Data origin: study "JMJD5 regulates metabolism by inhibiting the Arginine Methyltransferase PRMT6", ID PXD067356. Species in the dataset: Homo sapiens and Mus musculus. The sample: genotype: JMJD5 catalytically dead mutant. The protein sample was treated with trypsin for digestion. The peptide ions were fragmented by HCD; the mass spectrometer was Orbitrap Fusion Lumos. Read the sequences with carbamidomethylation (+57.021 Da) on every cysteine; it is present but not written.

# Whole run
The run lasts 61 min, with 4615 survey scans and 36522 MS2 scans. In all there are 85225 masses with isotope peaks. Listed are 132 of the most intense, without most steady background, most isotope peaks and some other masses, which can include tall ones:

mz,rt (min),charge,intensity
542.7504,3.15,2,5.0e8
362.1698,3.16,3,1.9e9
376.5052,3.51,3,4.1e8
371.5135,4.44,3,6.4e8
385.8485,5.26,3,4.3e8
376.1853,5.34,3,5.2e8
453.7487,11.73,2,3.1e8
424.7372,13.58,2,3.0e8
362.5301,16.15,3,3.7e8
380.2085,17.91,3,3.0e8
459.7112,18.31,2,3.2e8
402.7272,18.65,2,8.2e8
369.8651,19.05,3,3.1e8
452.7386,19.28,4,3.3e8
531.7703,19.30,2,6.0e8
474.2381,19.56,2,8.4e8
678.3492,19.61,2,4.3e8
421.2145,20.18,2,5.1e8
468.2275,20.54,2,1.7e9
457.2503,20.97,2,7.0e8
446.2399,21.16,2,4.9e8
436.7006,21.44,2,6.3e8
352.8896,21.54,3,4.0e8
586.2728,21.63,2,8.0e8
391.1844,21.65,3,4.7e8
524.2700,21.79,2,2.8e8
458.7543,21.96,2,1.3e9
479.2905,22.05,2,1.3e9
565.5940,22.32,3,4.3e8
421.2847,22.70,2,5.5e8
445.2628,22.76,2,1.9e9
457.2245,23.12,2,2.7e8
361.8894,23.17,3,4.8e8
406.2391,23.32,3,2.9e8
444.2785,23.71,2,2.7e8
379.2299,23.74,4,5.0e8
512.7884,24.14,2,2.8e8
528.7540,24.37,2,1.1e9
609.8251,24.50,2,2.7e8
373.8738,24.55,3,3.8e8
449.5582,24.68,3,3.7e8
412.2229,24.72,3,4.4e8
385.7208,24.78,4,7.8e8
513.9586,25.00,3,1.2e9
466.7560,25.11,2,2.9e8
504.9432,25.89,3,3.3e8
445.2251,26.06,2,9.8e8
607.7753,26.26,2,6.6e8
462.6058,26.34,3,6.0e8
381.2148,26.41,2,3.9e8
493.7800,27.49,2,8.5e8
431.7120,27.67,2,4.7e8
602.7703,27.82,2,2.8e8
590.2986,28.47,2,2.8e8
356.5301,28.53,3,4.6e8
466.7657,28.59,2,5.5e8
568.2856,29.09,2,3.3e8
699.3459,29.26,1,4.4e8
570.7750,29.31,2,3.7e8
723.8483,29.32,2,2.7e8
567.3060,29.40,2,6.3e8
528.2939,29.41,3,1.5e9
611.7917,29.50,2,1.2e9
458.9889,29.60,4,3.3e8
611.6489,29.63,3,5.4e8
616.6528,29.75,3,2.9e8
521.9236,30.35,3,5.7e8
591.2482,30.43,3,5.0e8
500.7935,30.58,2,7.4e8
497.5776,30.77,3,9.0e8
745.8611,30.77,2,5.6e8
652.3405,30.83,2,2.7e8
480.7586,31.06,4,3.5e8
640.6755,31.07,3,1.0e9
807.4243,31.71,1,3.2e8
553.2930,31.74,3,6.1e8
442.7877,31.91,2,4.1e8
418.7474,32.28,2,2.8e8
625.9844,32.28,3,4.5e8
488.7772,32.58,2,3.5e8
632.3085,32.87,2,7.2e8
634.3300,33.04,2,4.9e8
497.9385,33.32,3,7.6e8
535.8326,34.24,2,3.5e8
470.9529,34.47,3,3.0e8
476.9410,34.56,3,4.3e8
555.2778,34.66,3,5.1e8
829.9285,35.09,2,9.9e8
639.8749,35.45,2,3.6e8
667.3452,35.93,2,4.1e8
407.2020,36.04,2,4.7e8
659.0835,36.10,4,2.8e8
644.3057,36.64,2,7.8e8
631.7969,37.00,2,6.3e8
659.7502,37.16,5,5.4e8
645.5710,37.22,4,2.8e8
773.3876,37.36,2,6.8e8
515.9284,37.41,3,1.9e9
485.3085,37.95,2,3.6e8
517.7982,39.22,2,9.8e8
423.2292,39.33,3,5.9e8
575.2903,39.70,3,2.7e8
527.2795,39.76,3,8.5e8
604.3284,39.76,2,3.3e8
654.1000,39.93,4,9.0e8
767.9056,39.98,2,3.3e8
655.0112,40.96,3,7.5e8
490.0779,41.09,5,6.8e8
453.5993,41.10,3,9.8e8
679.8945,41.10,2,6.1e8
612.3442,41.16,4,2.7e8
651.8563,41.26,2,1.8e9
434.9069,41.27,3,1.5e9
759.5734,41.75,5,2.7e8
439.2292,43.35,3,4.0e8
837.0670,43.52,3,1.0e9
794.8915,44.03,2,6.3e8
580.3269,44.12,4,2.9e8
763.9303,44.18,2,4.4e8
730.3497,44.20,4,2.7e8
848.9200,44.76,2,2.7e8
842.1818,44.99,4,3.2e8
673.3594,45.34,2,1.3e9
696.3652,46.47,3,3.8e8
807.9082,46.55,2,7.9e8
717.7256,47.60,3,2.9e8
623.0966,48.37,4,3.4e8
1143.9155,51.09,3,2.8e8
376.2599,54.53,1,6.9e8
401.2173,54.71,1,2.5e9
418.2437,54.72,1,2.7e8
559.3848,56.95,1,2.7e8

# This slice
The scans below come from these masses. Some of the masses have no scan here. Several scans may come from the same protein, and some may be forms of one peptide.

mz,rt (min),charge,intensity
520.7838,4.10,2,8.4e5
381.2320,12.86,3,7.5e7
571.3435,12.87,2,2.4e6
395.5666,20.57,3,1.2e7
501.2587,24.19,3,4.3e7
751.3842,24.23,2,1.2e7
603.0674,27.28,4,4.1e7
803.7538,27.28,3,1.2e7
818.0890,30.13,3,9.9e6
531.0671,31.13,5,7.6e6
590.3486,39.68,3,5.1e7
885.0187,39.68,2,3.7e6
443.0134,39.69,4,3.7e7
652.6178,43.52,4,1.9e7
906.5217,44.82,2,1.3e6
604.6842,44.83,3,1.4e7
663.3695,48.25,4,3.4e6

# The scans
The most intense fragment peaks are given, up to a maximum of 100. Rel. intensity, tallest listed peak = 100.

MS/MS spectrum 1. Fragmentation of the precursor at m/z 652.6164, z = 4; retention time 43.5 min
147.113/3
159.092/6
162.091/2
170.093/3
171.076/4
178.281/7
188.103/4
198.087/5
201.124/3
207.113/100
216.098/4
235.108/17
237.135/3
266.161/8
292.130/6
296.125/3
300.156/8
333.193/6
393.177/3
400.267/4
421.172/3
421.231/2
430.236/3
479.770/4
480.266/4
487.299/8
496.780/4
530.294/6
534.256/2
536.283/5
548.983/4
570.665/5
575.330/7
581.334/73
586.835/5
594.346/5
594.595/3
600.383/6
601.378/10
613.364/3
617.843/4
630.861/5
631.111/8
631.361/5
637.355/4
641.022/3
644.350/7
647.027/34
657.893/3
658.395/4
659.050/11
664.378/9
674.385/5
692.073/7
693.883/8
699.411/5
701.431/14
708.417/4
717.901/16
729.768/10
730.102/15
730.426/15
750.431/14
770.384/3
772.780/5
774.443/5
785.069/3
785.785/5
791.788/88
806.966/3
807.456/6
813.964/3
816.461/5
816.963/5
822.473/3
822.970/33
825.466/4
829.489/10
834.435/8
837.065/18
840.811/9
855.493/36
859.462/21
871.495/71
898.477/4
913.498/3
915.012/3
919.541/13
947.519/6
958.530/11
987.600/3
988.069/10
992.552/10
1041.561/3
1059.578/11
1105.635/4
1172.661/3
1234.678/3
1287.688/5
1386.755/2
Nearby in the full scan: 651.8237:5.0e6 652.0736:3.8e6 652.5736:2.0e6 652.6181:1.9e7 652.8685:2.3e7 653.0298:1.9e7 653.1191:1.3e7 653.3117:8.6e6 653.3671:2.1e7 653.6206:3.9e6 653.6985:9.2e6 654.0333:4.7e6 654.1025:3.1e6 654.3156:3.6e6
Proposed sequence: SFGELVHKPLLVDLTVEEGQRLK
How sure: very strong, 99%
From: Mitogen-activated protein kinase kinase kinase kinase 4 (MAP4K4, O95819)
Fragment matches:
147.113  y_1
601.378  y_5
730.426  y_6
859.462  y_7
430.236  y_7^2+
958.530  y_8
479.770  y_8^2+
1059.578  y_9
530.294  y_9^2+
1172.661  y_10
586.835  y_10^2+
1287.688  y_11
644.350  y_11^2+
1386.755  y_12
693.883  y_12^2+
750.431  y_13^2+
806.966  y_14^2+
855.493  y_15^2+
570.665  y_15^3+
919.541  y_16^2+
613.364  y_16^3+
988.069  y_17^2+
659.050  y_17^3+
692.073  y_18^3+
729.768  y_19^3+
772.780  y_20^3+
791.788  y_21^3+
840.811  y_22^3+
630.861  y_22^4+
235.108  b_2
292.130  b_3
421.172  b_4
534.256  b_5
770.384  b_7
898.477  b_8
825.466  b_15^2+
421.231  y_7-H2O^2+
1041.561  y_9-H2O
816.461  b_15-H2O^2+
207.113  a_2
393.177  a_4
201.124  internal TV
237.135  internal VH
266.161  internal HK
300.156  internal GEL
631.111  y_22^4+ isotope
631.361  y_22^4+ 2nd isotope
730.102  y_19^3+ isotope
816.963  b_15-H2O^2+ isotope
Apparently also in the isolation window: QSPPLSLEIYQTLSPRK, charge 3, m/z 653.03; its peaks: b_2 216.098, y_3 400.267, y_4 487.299, y_5 600.383, y_6 701.431, y_7 829.489, y_8 992.552, y_9 1105.635, y_10 1234.678

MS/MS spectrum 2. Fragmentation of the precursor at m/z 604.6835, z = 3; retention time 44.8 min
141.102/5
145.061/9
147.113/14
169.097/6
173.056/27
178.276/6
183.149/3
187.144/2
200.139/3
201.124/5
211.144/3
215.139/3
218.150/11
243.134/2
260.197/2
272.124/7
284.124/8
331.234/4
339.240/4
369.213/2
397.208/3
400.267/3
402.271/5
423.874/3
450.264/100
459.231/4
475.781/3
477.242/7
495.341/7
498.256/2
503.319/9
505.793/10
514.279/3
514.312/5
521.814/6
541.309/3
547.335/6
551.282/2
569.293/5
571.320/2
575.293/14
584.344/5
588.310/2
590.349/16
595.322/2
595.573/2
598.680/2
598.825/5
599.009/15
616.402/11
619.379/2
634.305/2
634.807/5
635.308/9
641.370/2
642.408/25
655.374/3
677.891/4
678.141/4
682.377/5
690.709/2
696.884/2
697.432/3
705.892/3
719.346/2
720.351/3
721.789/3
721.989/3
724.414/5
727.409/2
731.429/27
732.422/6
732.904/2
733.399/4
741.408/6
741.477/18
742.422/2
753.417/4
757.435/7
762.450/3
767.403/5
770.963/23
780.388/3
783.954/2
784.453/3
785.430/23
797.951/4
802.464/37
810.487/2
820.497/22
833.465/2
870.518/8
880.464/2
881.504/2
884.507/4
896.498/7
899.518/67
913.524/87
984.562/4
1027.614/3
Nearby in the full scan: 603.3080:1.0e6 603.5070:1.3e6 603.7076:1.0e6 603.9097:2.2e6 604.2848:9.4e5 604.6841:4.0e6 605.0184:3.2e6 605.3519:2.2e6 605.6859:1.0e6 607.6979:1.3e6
Proposed sequence: (+43.01)-EVFRPLKPADLTALAK
How sure: strong, 90%
From: Mitogen-activated protein kinase kinase kinase kinase 4 (MAP4K4, O95819)
Fragment matches:
147.113  y_1
218.150  y_2
331.234  y_3
402.271  y_4
503.319  y_5
616.402  y_6
731.429  y_7
802.464  y_8
899.518  y_9
450.264  y_9^2+
1027.614  y_10
514.312  y_10^2+
619.379  y_12^2+
697.432  y_13^2+
770.963  y_14^2+
820.497  y_15^2+
547.335  y_15^3+
173.056  b_1
272.124  b_2
575.293  b_4
785.430  b_6
913.524  b_7
505.793  b_8^2+
541.309  b_9^2+
598.825  b_10^2+
705.892  b_12^2+
741.408  b_13^2+
797.951  b_14^2+
833.465  b_15^2+
200.139  y_2-H2O
201.124  y_2-NH3
784.453  y_8-H2O
881.504  y_9-H2O
762.450  y_14-NH3^2+
896.498  b_7-NH3
696.884  b_12-H2O^2+
145.061  a_1
757.435  a_6
598.680  precursor-H2O^3+
599.009  precursor-NH3^3+
141.102  internal PA-CO
169.097  internal PA
183.149  internal PL-CO
187.144  internal LT-CO
211.144  internal PL
215.139  internal LT
284.124  internal PAD
339.240  internal PLK
397.208  internal PADL
495.341  internal RPLK
498.256  internal PADLT
569.293  internal PADLTA

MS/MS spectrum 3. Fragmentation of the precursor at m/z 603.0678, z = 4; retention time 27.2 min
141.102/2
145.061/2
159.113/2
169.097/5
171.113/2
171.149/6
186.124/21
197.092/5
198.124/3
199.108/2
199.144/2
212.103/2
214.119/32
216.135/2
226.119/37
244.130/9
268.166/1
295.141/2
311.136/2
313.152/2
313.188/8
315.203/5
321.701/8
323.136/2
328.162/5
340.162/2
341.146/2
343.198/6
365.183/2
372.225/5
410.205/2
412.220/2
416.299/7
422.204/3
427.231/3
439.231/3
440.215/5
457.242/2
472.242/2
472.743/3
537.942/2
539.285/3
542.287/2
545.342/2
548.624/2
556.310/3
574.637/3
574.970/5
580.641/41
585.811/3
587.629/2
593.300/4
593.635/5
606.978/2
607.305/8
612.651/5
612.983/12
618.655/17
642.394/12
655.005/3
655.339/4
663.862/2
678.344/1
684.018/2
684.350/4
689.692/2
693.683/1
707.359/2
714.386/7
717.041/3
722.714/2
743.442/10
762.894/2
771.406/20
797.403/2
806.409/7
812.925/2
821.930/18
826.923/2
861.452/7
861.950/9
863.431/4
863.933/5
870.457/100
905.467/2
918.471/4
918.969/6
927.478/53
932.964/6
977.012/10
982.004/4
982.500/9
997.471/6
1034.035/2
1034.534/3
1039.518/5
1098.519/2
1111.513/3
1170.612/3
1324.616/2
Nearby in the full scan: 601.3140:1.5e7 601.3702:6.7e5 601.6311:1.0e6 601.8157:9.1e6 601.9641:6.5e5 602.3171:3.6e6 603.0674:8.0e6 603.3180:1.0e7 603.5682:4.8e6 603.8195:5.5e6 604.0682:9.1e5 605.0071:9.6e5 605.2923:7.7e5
Proposed sequence: GSVVNVNPTNTRPQSDTPEIRK
How sure: very strong, 99%
From: Mitogen-activated protein kinase kinase kinase kinase 4 (MAP4K4, O95819)
Fragment matches:
416.299  y_3
545.342  y_4
642.394  y_5
321.701  y_5^2+
743.442  y_6
372.225  y_6^2+
1170.612  y_10
585.811  y_10^2+
663.862  y_11^2+
714.386  y_12^2+
771.406  y_13^2+
821.930  y_14^2+
870.457  y_15^2+
580.641  y_15^3+
927.478  y_16^2+
618.655  y_16^3+
977.012  y_17^2+
1034.035  y_18^2+
689.692  y_18^3+
722.714  y_19^3+
542.287  y_19^4+
145.061  b_2
244.130  b_3
343.198  b_4
457.242  b_5
556.310  b_6
982.500  b_10
932.964  b_18^2+
313.188  y_5-NH3^2+
762.894  y_13-NH3^2+
812.925  y_14-H2O^2+
861.452  y_15-H2O^2+
861.950  y_15-NH3^2+
918.471  y_16-H2O^2+
918.969  y_16-NH3^2+
226.119  b_3-H2O
439.231  b_5-H2O
440.215  b_5-NH3
539.285  b_6-NH3
216.135  a_3
315.203  a_4
171.113  internal PT-CO
171.149  internal VV-CO
186.124  internal VN-CO
199.108  internal PT
199.144  internal VV
212.103  internal NP
214.119  internal VN
295.141  internal NPT-H2O
313.152  internal NPT
328.162  internal NVN
412.220  internal VNPT
427.231  internal VNVN
1034.534  y_18^2+ isotope

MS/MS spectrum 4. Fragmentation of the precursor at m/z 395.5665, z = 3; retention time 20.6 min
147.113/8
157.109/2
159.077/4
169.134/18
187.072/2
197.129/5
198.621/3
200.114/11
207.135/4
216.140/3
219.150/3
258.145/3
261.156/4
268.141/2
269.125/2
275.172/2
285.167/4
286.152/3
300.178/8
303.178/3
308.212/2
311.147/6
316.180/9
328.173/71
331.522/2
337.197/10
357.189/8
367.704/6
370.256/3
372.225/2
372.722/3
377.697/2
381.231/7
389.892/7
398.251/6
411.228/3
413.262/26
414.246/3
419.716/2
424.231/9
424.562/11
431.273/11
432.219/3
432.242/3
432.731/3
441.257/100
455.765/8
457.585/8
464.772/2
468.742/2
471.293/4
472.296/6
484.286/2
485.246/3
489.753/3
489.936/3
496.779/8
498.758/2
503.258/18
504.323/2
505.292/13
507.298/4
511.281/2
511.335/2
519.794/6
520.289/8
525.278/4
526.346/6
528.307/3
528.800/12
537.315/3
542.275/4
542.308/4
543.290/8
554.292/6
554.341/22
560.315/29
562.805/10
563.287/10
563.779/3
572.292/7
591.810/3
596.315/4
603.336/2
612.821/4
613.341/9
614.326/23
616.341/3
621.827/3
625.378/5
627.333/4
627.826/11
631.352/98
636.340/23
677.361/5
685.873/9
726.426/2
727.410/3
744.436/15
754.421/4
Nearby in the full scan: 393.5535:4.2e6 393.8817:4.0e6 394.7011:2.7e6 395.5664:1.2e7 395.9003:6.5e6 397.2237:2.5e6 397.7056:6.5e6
Proposed sequence: (+43.01)-RQLLAERQK
How sure: strong, 90%
From: Mitogen-activated protein kinase kinase kinase kinase 4 (MAP4K4, O95819) (or a close relative)
Fragment matches:
147.113  y_1
275.172  y_2
431.273  y_3
216.140  y_3^2+
560.315  y_4
631.352  y_5
316.180  y_5^2+
744.436  y_6
372.722  y_6^2+
200.114  b_1
328.173  b_2
441.257  b_3
554.341  b_4
625.378  b_5
754.421  b_6
455.765  b_7^2+
519.794  b_8^2+
258.145  y_2-NH3
414.246  y_3-NH3
542.308  y_4-H2O
543.290  y_4-NH3
613.341  y_5-H2O
614.326  y_5-NH3
726.426  y_6-H2O
727.410  y_6-NH3
484.286  y_8-H2O^2+
311.147  b_2-NH3
424.231  b_3-NH3
537.315  b_4-NH3
511.281  b_8-NH3^2+
300.178  a_2
413.262  a_3
526.346  a_4
389.892  precursor-NH3^3+
268.141  internal ER-H2O
285.167  internal RQ
286.152  internal ER
357.189  internal AER
485.246  internal AERQ

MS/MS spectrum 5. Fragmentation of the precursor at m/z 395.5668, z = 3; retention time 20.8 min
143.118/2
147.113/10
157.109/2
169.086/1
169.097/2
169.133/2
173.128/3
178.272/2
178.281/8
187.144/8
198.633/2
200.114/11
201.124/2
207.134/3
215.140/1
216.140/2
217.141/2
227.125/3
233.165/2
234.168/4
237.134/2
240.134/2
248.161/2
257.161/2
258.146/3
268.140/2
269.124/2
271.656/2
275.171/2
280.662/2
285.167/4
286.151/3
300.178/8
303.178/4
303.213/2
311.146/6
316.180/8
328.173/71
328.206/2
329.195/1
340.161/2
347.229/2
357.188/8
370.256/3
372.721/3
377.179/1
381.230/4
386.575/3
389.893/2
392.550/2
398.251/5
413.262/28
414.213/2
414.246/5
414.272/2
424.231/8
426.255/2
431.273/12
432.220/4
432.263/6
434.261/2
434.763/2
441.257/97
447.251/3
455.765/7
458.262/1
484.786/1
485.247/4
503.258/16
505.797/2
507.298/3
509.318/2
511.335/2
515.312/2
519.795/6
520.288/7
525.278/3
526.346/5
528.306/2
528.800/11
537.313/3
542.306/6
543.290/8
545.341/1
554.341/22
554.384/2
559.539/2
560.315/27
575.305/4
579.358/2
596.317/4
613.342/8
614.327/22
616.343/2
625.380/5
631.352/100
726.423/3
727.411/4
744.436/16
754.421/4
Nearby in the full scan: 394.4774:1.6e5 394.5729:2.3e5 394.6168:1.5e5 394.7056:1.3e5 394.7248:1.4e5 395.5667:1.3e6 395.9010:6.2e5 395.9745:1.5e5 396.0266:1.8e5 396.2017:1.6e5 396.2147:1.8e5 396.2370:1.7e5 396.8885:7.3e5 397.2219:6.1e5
Same precursor as scan 4 and at about the same time. Shared peaks include that scan's y_2, y_3, y_3^2+, y_4, y_5, y_5^2+, y_6 and y_6^2+.
Proposed sequence: (+43.01)-RQLLAERQK
How sure: strong, 90%
From: Mitogen-activated protein kinase kinase kinase kinase 4 (MAP4K4, O95819) (or a close relative)
Fragment matches:
147.113  y_1
275.171  y_2
431.273  y_3
216.140  y_3^2+
560.315  y_4
280.662  y_4^2+
631.352  y_5
316.180  y_5^2+
744.436  y_6
372.721  y_6^2+
329.195  y_8^3+
200.114  b_1
328.173  b_2
441.257  b_3
554.341  b_4
625.380  b_5
754.421  b_6
455.765  b_7^2+
519.795  b_8^2+
257.161  y_2-H2O
258.146  y_2-NH3
414.246  y_3-NH3
542.306  y_4-H2O
543.290  y_4-NH3
271.656  y_4-H2O^2+
613.342  y_5-H2O
614.327  y_5-NH3
726.423  y_6-H2O
727.411  y_6-NH3
311.146  b_2-NH3
424.231  b_3-NH3
537.313  b_4-NH3
447.251  b_7-NH3^2+
300.178  a_2
413.262  a_3
526.346  a_4
389.893  precursor-NH3^3+
268.140  internal ER-H2O
285.167  internal RQ
286.151  internal ER
357.188  internal AER
414.213  internal ERQ
485.247  internal AERQ

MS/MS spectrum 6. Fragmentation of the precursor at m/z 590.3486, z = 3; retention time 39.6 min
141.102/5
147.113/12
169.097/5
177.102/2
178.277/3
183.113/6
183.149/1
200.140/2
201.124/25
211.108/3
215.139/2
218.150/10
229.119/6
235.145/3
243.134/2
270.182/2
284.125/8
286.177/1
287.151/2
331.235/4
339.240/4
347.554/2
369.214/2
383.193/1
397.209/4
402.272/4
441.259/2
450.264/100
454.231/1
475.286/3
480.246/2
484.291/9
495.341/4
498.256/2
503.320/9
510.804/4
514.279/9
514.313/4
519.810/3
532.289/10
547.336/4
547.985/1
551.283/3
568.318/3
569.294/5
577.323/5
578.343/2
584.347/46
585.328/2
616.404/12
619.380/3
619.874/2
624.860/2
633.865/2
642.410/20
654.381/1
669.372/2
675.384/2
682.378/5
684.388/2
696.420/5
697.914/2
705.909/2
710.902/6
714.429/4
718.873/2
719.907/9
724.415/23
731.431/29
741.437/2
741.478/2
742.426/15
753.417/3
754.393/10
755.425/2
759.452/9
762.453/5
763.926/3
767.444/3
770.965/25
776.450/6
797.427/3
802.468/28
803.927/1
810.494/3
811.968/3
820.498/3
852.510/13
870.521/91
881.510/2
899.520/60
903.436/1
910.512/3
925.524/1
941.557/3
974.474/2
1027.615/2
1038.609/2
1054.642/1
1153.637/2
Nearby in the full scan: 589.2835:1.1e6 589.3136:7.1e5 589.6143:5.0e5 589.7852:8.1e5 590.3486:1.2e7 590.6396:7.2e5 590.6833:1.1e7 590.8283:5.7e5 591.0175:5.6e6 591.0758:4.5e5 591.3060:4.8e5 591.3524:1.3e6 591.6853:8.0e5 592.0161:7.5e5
Compared with scan 2, the neutral mass is about 43.00 Da lighter. The peaks in common include scan 2's y_9, y_9^2+, y_10, y_10^2+, y_12^2+, y_14^2+, y_15^2+ and y_15^3+. Moved by the same mass, divided by the ion's charge: that scan's b_2 to 229.119, b_4 to 532.289, b_6 to 742.426, b_7 to 870.521, b_8^2+ to 484.291.
Proposed sequence: EVFRPLKPADLTALAK
How sure: very strong, 99%
From: Mitogen-activated protein kinase kinase kinase kinase 4 (MAP4K4, O95819)
Fragment matches:
147.113  y_1
218.150  y_2
331.235  y_3
402.272  y_4
503.320  y_5
616.404  y_6
731.431  y_7
802.468  y_8
899.520  y_9
450.264  y_9^2+
1027.615  y_10
514.313  y_10^2+
619.380  y_12^2+
770.965  y_14^2+
820.498  y_15^2+
547.336  y_15^3+
229.119  b_2
532.289  b_4
742.426  b_6
870.521  b_7
484.291  b_8^2+
1038.609  b_9
519.810  b_9^2+
1153.637  b_10
577.323  b_10^2+
633.865  b_11^2+
684.388  b_12^2+
719.907  b_13^2+
776.450  b_14^2+
811.968  b_15^2+
200.140  y_2-H2O
881.510  y_9-H2O
441.259  y_9-H2O^2+
762.453  y_14-NH3^2+
211.108  b_2-H2O
514.279  b_4-H2O
724.415  b_6-H2O
852.510  b_7-H2O
475.286  b_8-H2O^2+
510.804  b_9-H2O^2+
568.318  b_10-H2O^2+
624.860  b_11-H2O^2+
675.384  b_12-H2O^2+
710.902  b_13-H2O^2+
767.444  b_14-H2O^2+
201.124  a_2
714.429  a_6
584.347  precursor-H2O^3+
141.102  internal PA-CO
169.097  internal PA
215.139  internal LT
284.125  internal PAD
286.177  internal LTA
339.240  internal PLK
397.209  internal PADL
495.341  internal RPLK
498.256  internal PADLT
569.294  internal PADLTA

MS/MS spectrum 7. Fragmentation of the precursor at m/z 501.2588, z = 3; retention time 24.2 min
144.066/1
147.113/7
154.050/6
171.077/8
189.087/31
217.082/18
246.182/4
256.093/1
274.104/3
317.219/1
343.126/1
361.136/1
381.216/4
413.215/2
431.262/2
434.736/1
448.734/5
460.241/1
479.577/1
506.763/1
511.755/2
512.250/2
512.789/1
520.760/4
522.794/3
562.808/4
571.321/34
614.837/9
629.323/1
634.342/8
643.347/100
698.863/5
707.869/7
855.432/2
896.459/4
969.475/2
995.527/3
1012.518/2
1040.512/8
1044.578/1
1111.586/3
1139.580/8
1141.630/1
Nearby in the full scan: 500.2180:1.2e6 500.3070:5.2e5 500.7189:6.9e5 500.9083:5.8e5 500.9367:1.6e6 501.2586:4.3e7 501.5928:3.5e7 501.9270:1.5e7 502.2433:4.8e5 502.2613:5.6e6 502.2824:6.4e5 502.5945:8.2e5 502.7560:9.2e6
Proposed sequence: SEGSPSQRLENAVK
How sure: very strong, 99%
From: Mitogen-activated protein kinase kinase kinase kinase 4 (MAP4K4, O95819)
Fragment matches:
147.113  y_1
246.182  y_2
317.219  y_3
431.262  y_4
1044.578  y_9
522.794  y_9^2+
1141.630  y_10
571.321  y_10^2+
614.837  y_11^2+
643.347  y_12^2+
707.869  y_13^2+
217.082  b_2
274.104  b_3
361.136  b_4
562.808  y_10-NH3^2+
634.342  y_12-H2O^2+
698.863  y_13-H2O^2+
256.093  b_3-H2O
343.126  b_4-H2O
189.087  a_2

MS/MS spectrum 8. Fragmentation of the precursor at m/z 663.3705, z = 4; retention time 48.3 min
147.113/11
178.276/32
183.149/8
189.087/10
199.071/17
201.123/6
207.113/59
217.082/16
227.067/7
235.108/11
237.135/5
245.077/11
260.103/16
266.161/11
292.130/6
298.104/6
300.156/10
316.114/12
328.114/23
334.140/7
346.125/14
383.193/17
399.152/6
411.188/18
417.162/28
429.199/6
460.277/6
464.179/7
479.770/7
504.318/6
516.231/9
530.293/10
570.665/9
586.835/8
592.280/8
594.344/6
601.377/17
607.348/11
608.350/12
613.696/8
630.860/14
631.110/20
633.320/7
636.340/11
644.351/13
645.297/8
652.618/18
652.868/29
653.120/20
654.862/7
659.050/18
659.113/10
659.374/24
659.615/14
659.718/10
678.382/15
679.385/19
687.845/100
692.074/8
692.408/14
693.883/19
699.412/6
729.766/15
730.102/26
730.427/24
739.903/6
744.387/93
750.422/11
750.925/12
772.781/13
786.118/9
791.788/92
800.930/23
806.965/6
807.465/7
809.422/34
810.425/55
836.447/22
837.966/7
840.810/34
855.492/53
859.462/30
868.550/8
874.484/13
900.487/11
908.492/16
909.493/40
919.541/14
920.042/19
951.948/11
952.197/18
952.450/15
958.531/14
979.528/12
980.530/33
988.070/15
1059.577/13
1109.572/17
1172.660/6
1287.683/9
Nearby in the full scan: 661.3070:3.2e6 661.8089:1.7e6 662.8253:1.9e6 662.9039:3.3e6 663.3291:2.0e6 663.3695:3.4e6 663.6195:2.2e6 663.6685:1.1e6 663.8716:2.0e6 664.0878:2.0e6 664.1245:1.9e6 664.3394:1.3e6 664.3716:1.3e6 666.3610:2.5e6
Proposed sequence: (+43.01)-SFGELVHKPLLVDLTVEEGQRLK
How sure: weak, 45%
From: Mitogen-activated protein kinase kinase kinase kinase 4 (MAP4K4, O95819), if the peptide is right
Fragment matches:
147.113  y_1
601.377  y_5
730.427  y_6
859.462  y_7
958.531  y_8
479.770  y_8^2+
1059.577  y_9
530.293  y_9^2+
1172.660  y_10
586.835  y_10^2+
1287.683  y_11
644.351  y_11^2+
693.883  y_12^2+
750.422  y_13^2+
806.965  y_14^2+
855.492  y_15^2+
570.665  y_15^3+
919.541  y_16^2+
988.070  y_17^2+
659.050  y_17^3+
692.074  y_18^3+
729.766  y_19^3+
772.781  y_20^3+
791.788  y_21^3+
840.810  y_22^3+
630.860  y_22^4+
464.179  b_4
739.903  b_13^2+
260.103  b_2-H2O
837.966  b_15-H2O^2+
1109.572  b_20-NH3^2+
659.113  precursor-NH3^4+
298.104  internal EEG-H2O
300.156  internal GEL
316.114  internal EEG
334.140  internal FGE
631.110  y_22^4+ isotope
692.408  y_18^3+ isotope
730.102  y_19^3+ isotope
750.925  y_13^2+ isotope
807.465  y_14^2+ isotope
920.042  y_16^2+ isotope

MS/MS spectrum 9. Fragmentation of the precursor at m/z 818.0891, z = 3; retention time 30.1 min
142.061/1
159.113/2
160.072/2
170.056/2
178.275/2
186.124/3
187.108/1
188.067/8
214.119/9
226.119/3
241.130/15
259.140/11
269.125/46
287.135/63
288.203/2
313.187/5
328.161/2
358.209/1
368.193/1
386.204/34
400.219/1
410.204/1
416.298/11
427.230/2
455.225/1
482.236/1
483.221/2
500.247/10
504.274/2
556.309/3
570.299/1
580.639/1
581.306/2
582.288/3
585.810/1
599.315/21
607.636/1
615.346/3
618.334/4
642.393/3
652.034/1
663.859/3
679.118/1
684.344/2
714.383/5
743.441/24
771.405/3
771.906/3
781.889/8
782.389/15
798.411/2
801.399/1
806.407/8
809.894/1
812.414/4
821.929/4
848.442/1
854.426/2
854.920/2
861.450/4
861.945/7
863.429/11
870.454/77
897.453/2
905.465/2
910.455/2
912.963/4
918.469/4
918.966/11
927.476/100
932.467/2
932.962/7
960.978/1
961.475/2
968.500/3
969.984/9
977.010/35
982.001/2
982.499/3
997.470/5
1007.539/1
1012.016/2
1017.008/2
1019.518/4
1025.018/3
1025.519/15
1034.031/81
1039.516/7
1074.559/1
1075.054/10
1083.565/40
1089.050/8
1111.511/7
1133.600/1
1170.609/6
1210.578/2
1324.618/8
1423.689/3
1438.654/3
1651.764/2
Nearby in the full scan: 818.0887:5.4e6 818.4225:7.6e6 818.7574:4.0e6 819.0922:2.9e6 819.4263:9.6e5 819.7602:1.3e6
Relative to scan 3, the neutral mass is about 43.00 Da heavier. Recurring here: scan 3's y_11^2+, y_12^2+, y_13^2+, y_14^2+, y_15^2+, y_16^2+, y_17^2+ and y_18^2+. Shifted by that mass: that scan's b_2 to 188.067, b_3 to 287.135, b_4 to 386.204, b_5 to 500.247, b_6 to 599.315.
Proposed sequence: (+43.01)-GSVVNVNPTNTRPQSDTPEIRK
How sure: weak, 60%
From: Mitogen-activated protein kinase kinase kinase kinase 4 (MAP4K4, O95819), if the peptide is right
Fragment matches:
416.298  y_3
642.393  y_5
743.441  y_6
1170.609  y_10
585.810  y_10^2+
663.859  y_11^2+
714.383  y_12^2+
771.405  y_13^2+
821.929  y_14^2+
870.454  y_15^2+
927.476  y_16^2+
977.010  y_17^2+
1034.031  y_18^2+
1083.565  y_19^2+
188.067  b_2
287.135  b_3
386.204  b_4
500.247  b_5
599.315  b_6
313.187  y_5-NH3^2+
861.450  y_15-H2O^2+
861.945  y_15-NH3^2+
918.469  y_16-H2O^2+
918.966  y_16-NH3^2+
968.500  y_17-NH3^2+
1025.018  y_18-H2O^2+
1074.559  y_19-H2O^2+
1075.054  y_19-NH3^2+
170.056  b_2-H2O
269.125  b_3-H2O
368.193  b_4-H2O
482.236  b_5-H2O
483.221  b_5-NH3
581.306  b_6-H2O
582.288  b_6-NH3
160.072  a_2
259.140  a_3
358.209  a_4
812.414  precursor-NH3^3+
159.113  internal SV-CO
186.124  internal VN-CO
187.108  internal SV
214.119  internal VN
226.119  internal PQ
328.161  internal NVN
400.219  internal SVVN
427.230  internal VNVN
570.299  internal PTNTR
771.906  y_13^2+ isotope

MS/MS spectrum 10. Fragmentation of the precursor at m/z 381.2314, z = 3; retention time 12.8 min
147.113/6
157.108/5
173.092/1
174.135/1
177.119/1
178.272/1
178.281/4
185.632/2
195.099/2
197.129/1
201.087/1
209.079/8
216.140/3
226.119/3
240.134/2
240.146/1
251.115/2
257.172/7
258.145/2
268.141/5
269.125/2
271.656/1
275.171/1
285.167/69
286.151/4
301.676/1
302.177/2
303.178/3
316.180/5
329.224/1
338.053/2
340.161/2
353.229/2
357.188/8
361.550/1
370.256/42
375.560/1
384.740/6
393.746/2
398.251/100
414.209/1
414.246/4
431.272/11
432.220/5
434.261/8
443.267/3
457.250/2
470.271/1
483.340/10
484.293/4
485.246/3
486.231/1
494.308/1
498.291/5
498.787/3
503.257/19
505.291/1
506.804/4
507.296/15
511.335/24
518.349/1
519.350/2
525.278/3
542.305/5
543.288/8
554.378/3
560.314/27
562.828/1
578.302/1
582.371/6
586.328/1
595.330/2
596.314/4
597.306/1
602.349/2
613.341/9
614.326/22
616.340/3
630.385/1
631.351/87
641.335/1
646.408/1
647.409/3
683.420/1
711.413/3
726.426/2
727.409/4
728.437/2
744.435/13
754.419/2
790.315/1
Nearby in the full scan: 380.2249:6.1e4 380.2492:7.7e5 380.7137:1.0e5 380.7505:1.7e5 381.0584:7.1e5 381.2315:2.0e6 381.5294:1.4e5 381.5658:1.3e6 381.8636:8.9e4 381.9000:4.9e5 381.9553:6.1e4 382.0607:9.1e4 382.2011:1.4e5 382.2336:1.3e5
Compared with scan 4, the neutral mass is about 43.01 Da lighter. Shared peaks include that scan's y_1, y_2, y_3, y_3^2+, y_4, y_5, y_5^2+ and y_6. Moved by the same mass: that scan's b_2 to 285.167, b_3 to 398.251, b_4 to 511.335, b_5 to 582.371, b_6 to 711.413.
Proposed sequence: RQLLAERQK
How sure: very strong, 99%
From: Mitogen-activated protein kinase kinase kinase kinase 4 (MAP4K4, O95819) (or a close relative)
Fragment matches:
147.113  y_1
275.171  y_2
431.272  y_3
216.140  y_3^2+
560.314  y_4
631.351  y_5
316.180  y_5^2+
744.435  y_6
285.167  b_2
398.251  b_3
511.335  b_4
582.371  b_5
711.413  b_6
434.261  b_7^2+
498.291  b_8^2+
258.145  y_2-NH3
414.246  y_3-NH3
542.305  y_4-H2O
543.288  y_4-NH3
271.656  y_4-H2O^2+
613.341  y_5-H2O
614.326  y_5-NH3
726.426  y_6-H2O
727.409  y_6-NH3
484.293  y_8-H2O^2+
268.141  b_2-NH3
494.308  b_4-NH3
257.172  a_2
370.256  a_3
483.340  a_4
554.378  a_5
683.420  a_6
375.560  precursor-NH3^3+
173.092  internal AE-CO
201.087  internal AE
286.151  internal ER
357.188  internal AER
414.209  internal ERQ
470.271  internal LAER
485.246  internal AERQ

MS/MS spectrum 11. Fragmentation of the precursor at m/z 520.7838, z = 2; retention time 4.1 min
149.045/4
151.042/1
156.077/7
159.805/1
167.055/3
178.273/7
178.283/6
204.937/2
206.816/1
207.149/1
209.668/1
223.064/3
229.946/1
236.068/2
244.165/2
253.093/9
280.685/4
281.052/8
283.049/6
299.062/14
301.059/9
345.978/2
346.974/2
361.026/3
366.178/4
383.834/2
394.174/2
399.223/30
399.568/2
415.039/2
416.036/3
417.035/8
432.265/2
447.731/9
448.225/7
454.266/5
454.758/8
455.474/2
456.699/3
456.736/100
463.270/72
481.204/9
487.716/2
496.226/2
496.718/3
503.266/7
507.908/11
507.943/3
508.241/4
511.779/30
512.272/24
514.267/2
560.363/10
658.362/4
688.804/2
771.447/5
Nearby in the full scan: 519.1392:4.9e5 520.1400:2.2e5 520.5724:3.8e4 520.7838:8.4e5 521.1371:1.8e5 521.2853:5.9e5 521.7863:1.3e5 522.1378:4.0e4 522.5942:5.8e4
Proposed sequence: DHIDRTRK
How sure: moderate, 65%
From: Mitogen-activated protein kinase kinase kinase kinase 4 (MAP4K4, O95819), if the peptide is right
Fragment matches:
560.363  y_4
280.685  y_4^2+
463.270  y_7^2+
253.093  b_2
366.178  b_3
481.204  b_4
447.731  b_7^2+
658.362  y_5-NH3
771.447  y_6-NH3
454.266  y_7-H2O^2+
454.758  y_7-NH3^2+
511.779  precursor-H2O^2+
512.272  precursor-NH3^2+

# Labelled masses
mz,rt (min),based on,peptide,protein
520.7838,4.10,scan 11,DHIDRTRK (uncertain),"MAP4K4, if the peptide is right"
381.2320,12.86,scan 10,RQLLAERQK,MAP4K4 (or a close relative)
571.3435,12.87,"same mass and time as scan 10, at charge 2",RQLLAERQK,MAP4K4 (or a close relative)
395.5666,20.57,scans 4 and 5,(+43.01)-RQLLAERQK,MAP4K4 (or a close relative)
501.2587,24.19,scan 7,SEGSPSQRLENAVK,MAP4K4
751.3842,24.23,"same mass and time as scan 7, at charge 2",SEGSPSQRLENAVK,MAP4K4
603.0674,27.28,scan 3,GSVVNVNPTNTRPQSDTPEIRK,MAP4K4
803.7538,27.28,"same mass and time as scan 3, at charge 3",GSVVNVNPTNTRPQSDTPEIRK,MAP4K4
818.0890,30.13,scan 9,(+43.01)-GSVVNVNPTNTRPQSDTPEIRK (uncertain),"MAP4K4, if the peptide is right"
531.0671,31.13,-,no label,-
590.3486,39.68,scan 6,EVFRPLKPADLTALAK,MAP4K4
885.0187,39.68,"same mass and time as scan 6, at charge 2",EVFRPLKPADLTALAK,MAP4K4
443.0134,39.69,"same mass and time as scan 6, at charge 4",EVFRPLKPADLTALAK,MAP4K4
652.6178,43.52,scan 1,SFGELVHKPLLVDLTVEEGQRLK,MAP4K4
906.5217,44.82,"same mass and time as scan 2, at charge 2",(+43.01)-EVFRPLKPADLTALAK,MAP4K4
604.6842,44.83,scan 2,(+43.01)-EVFRPLKPADLTALAK,MAP4K4
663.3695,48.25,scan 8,(+43.01)-SFGELVHKPLLVDLTVEEGQRLK (only a guess),"MAP4K4, if the peptide is right"

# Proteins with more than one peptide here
- Scans 1, 2, 3, 4, 5, 6, 7 and 10: 5 peptides of Mitogen-activated protein kinase kinase kinase kinase 4 (MAP4K4, O95819). These scans cover residues 389-397, 712-725, 732-747, 899-920 and 1063-1085 of its 1239 residues. 1 of the peptides could also come from a close relative. Scans 8, 9 and 11 may belong here too.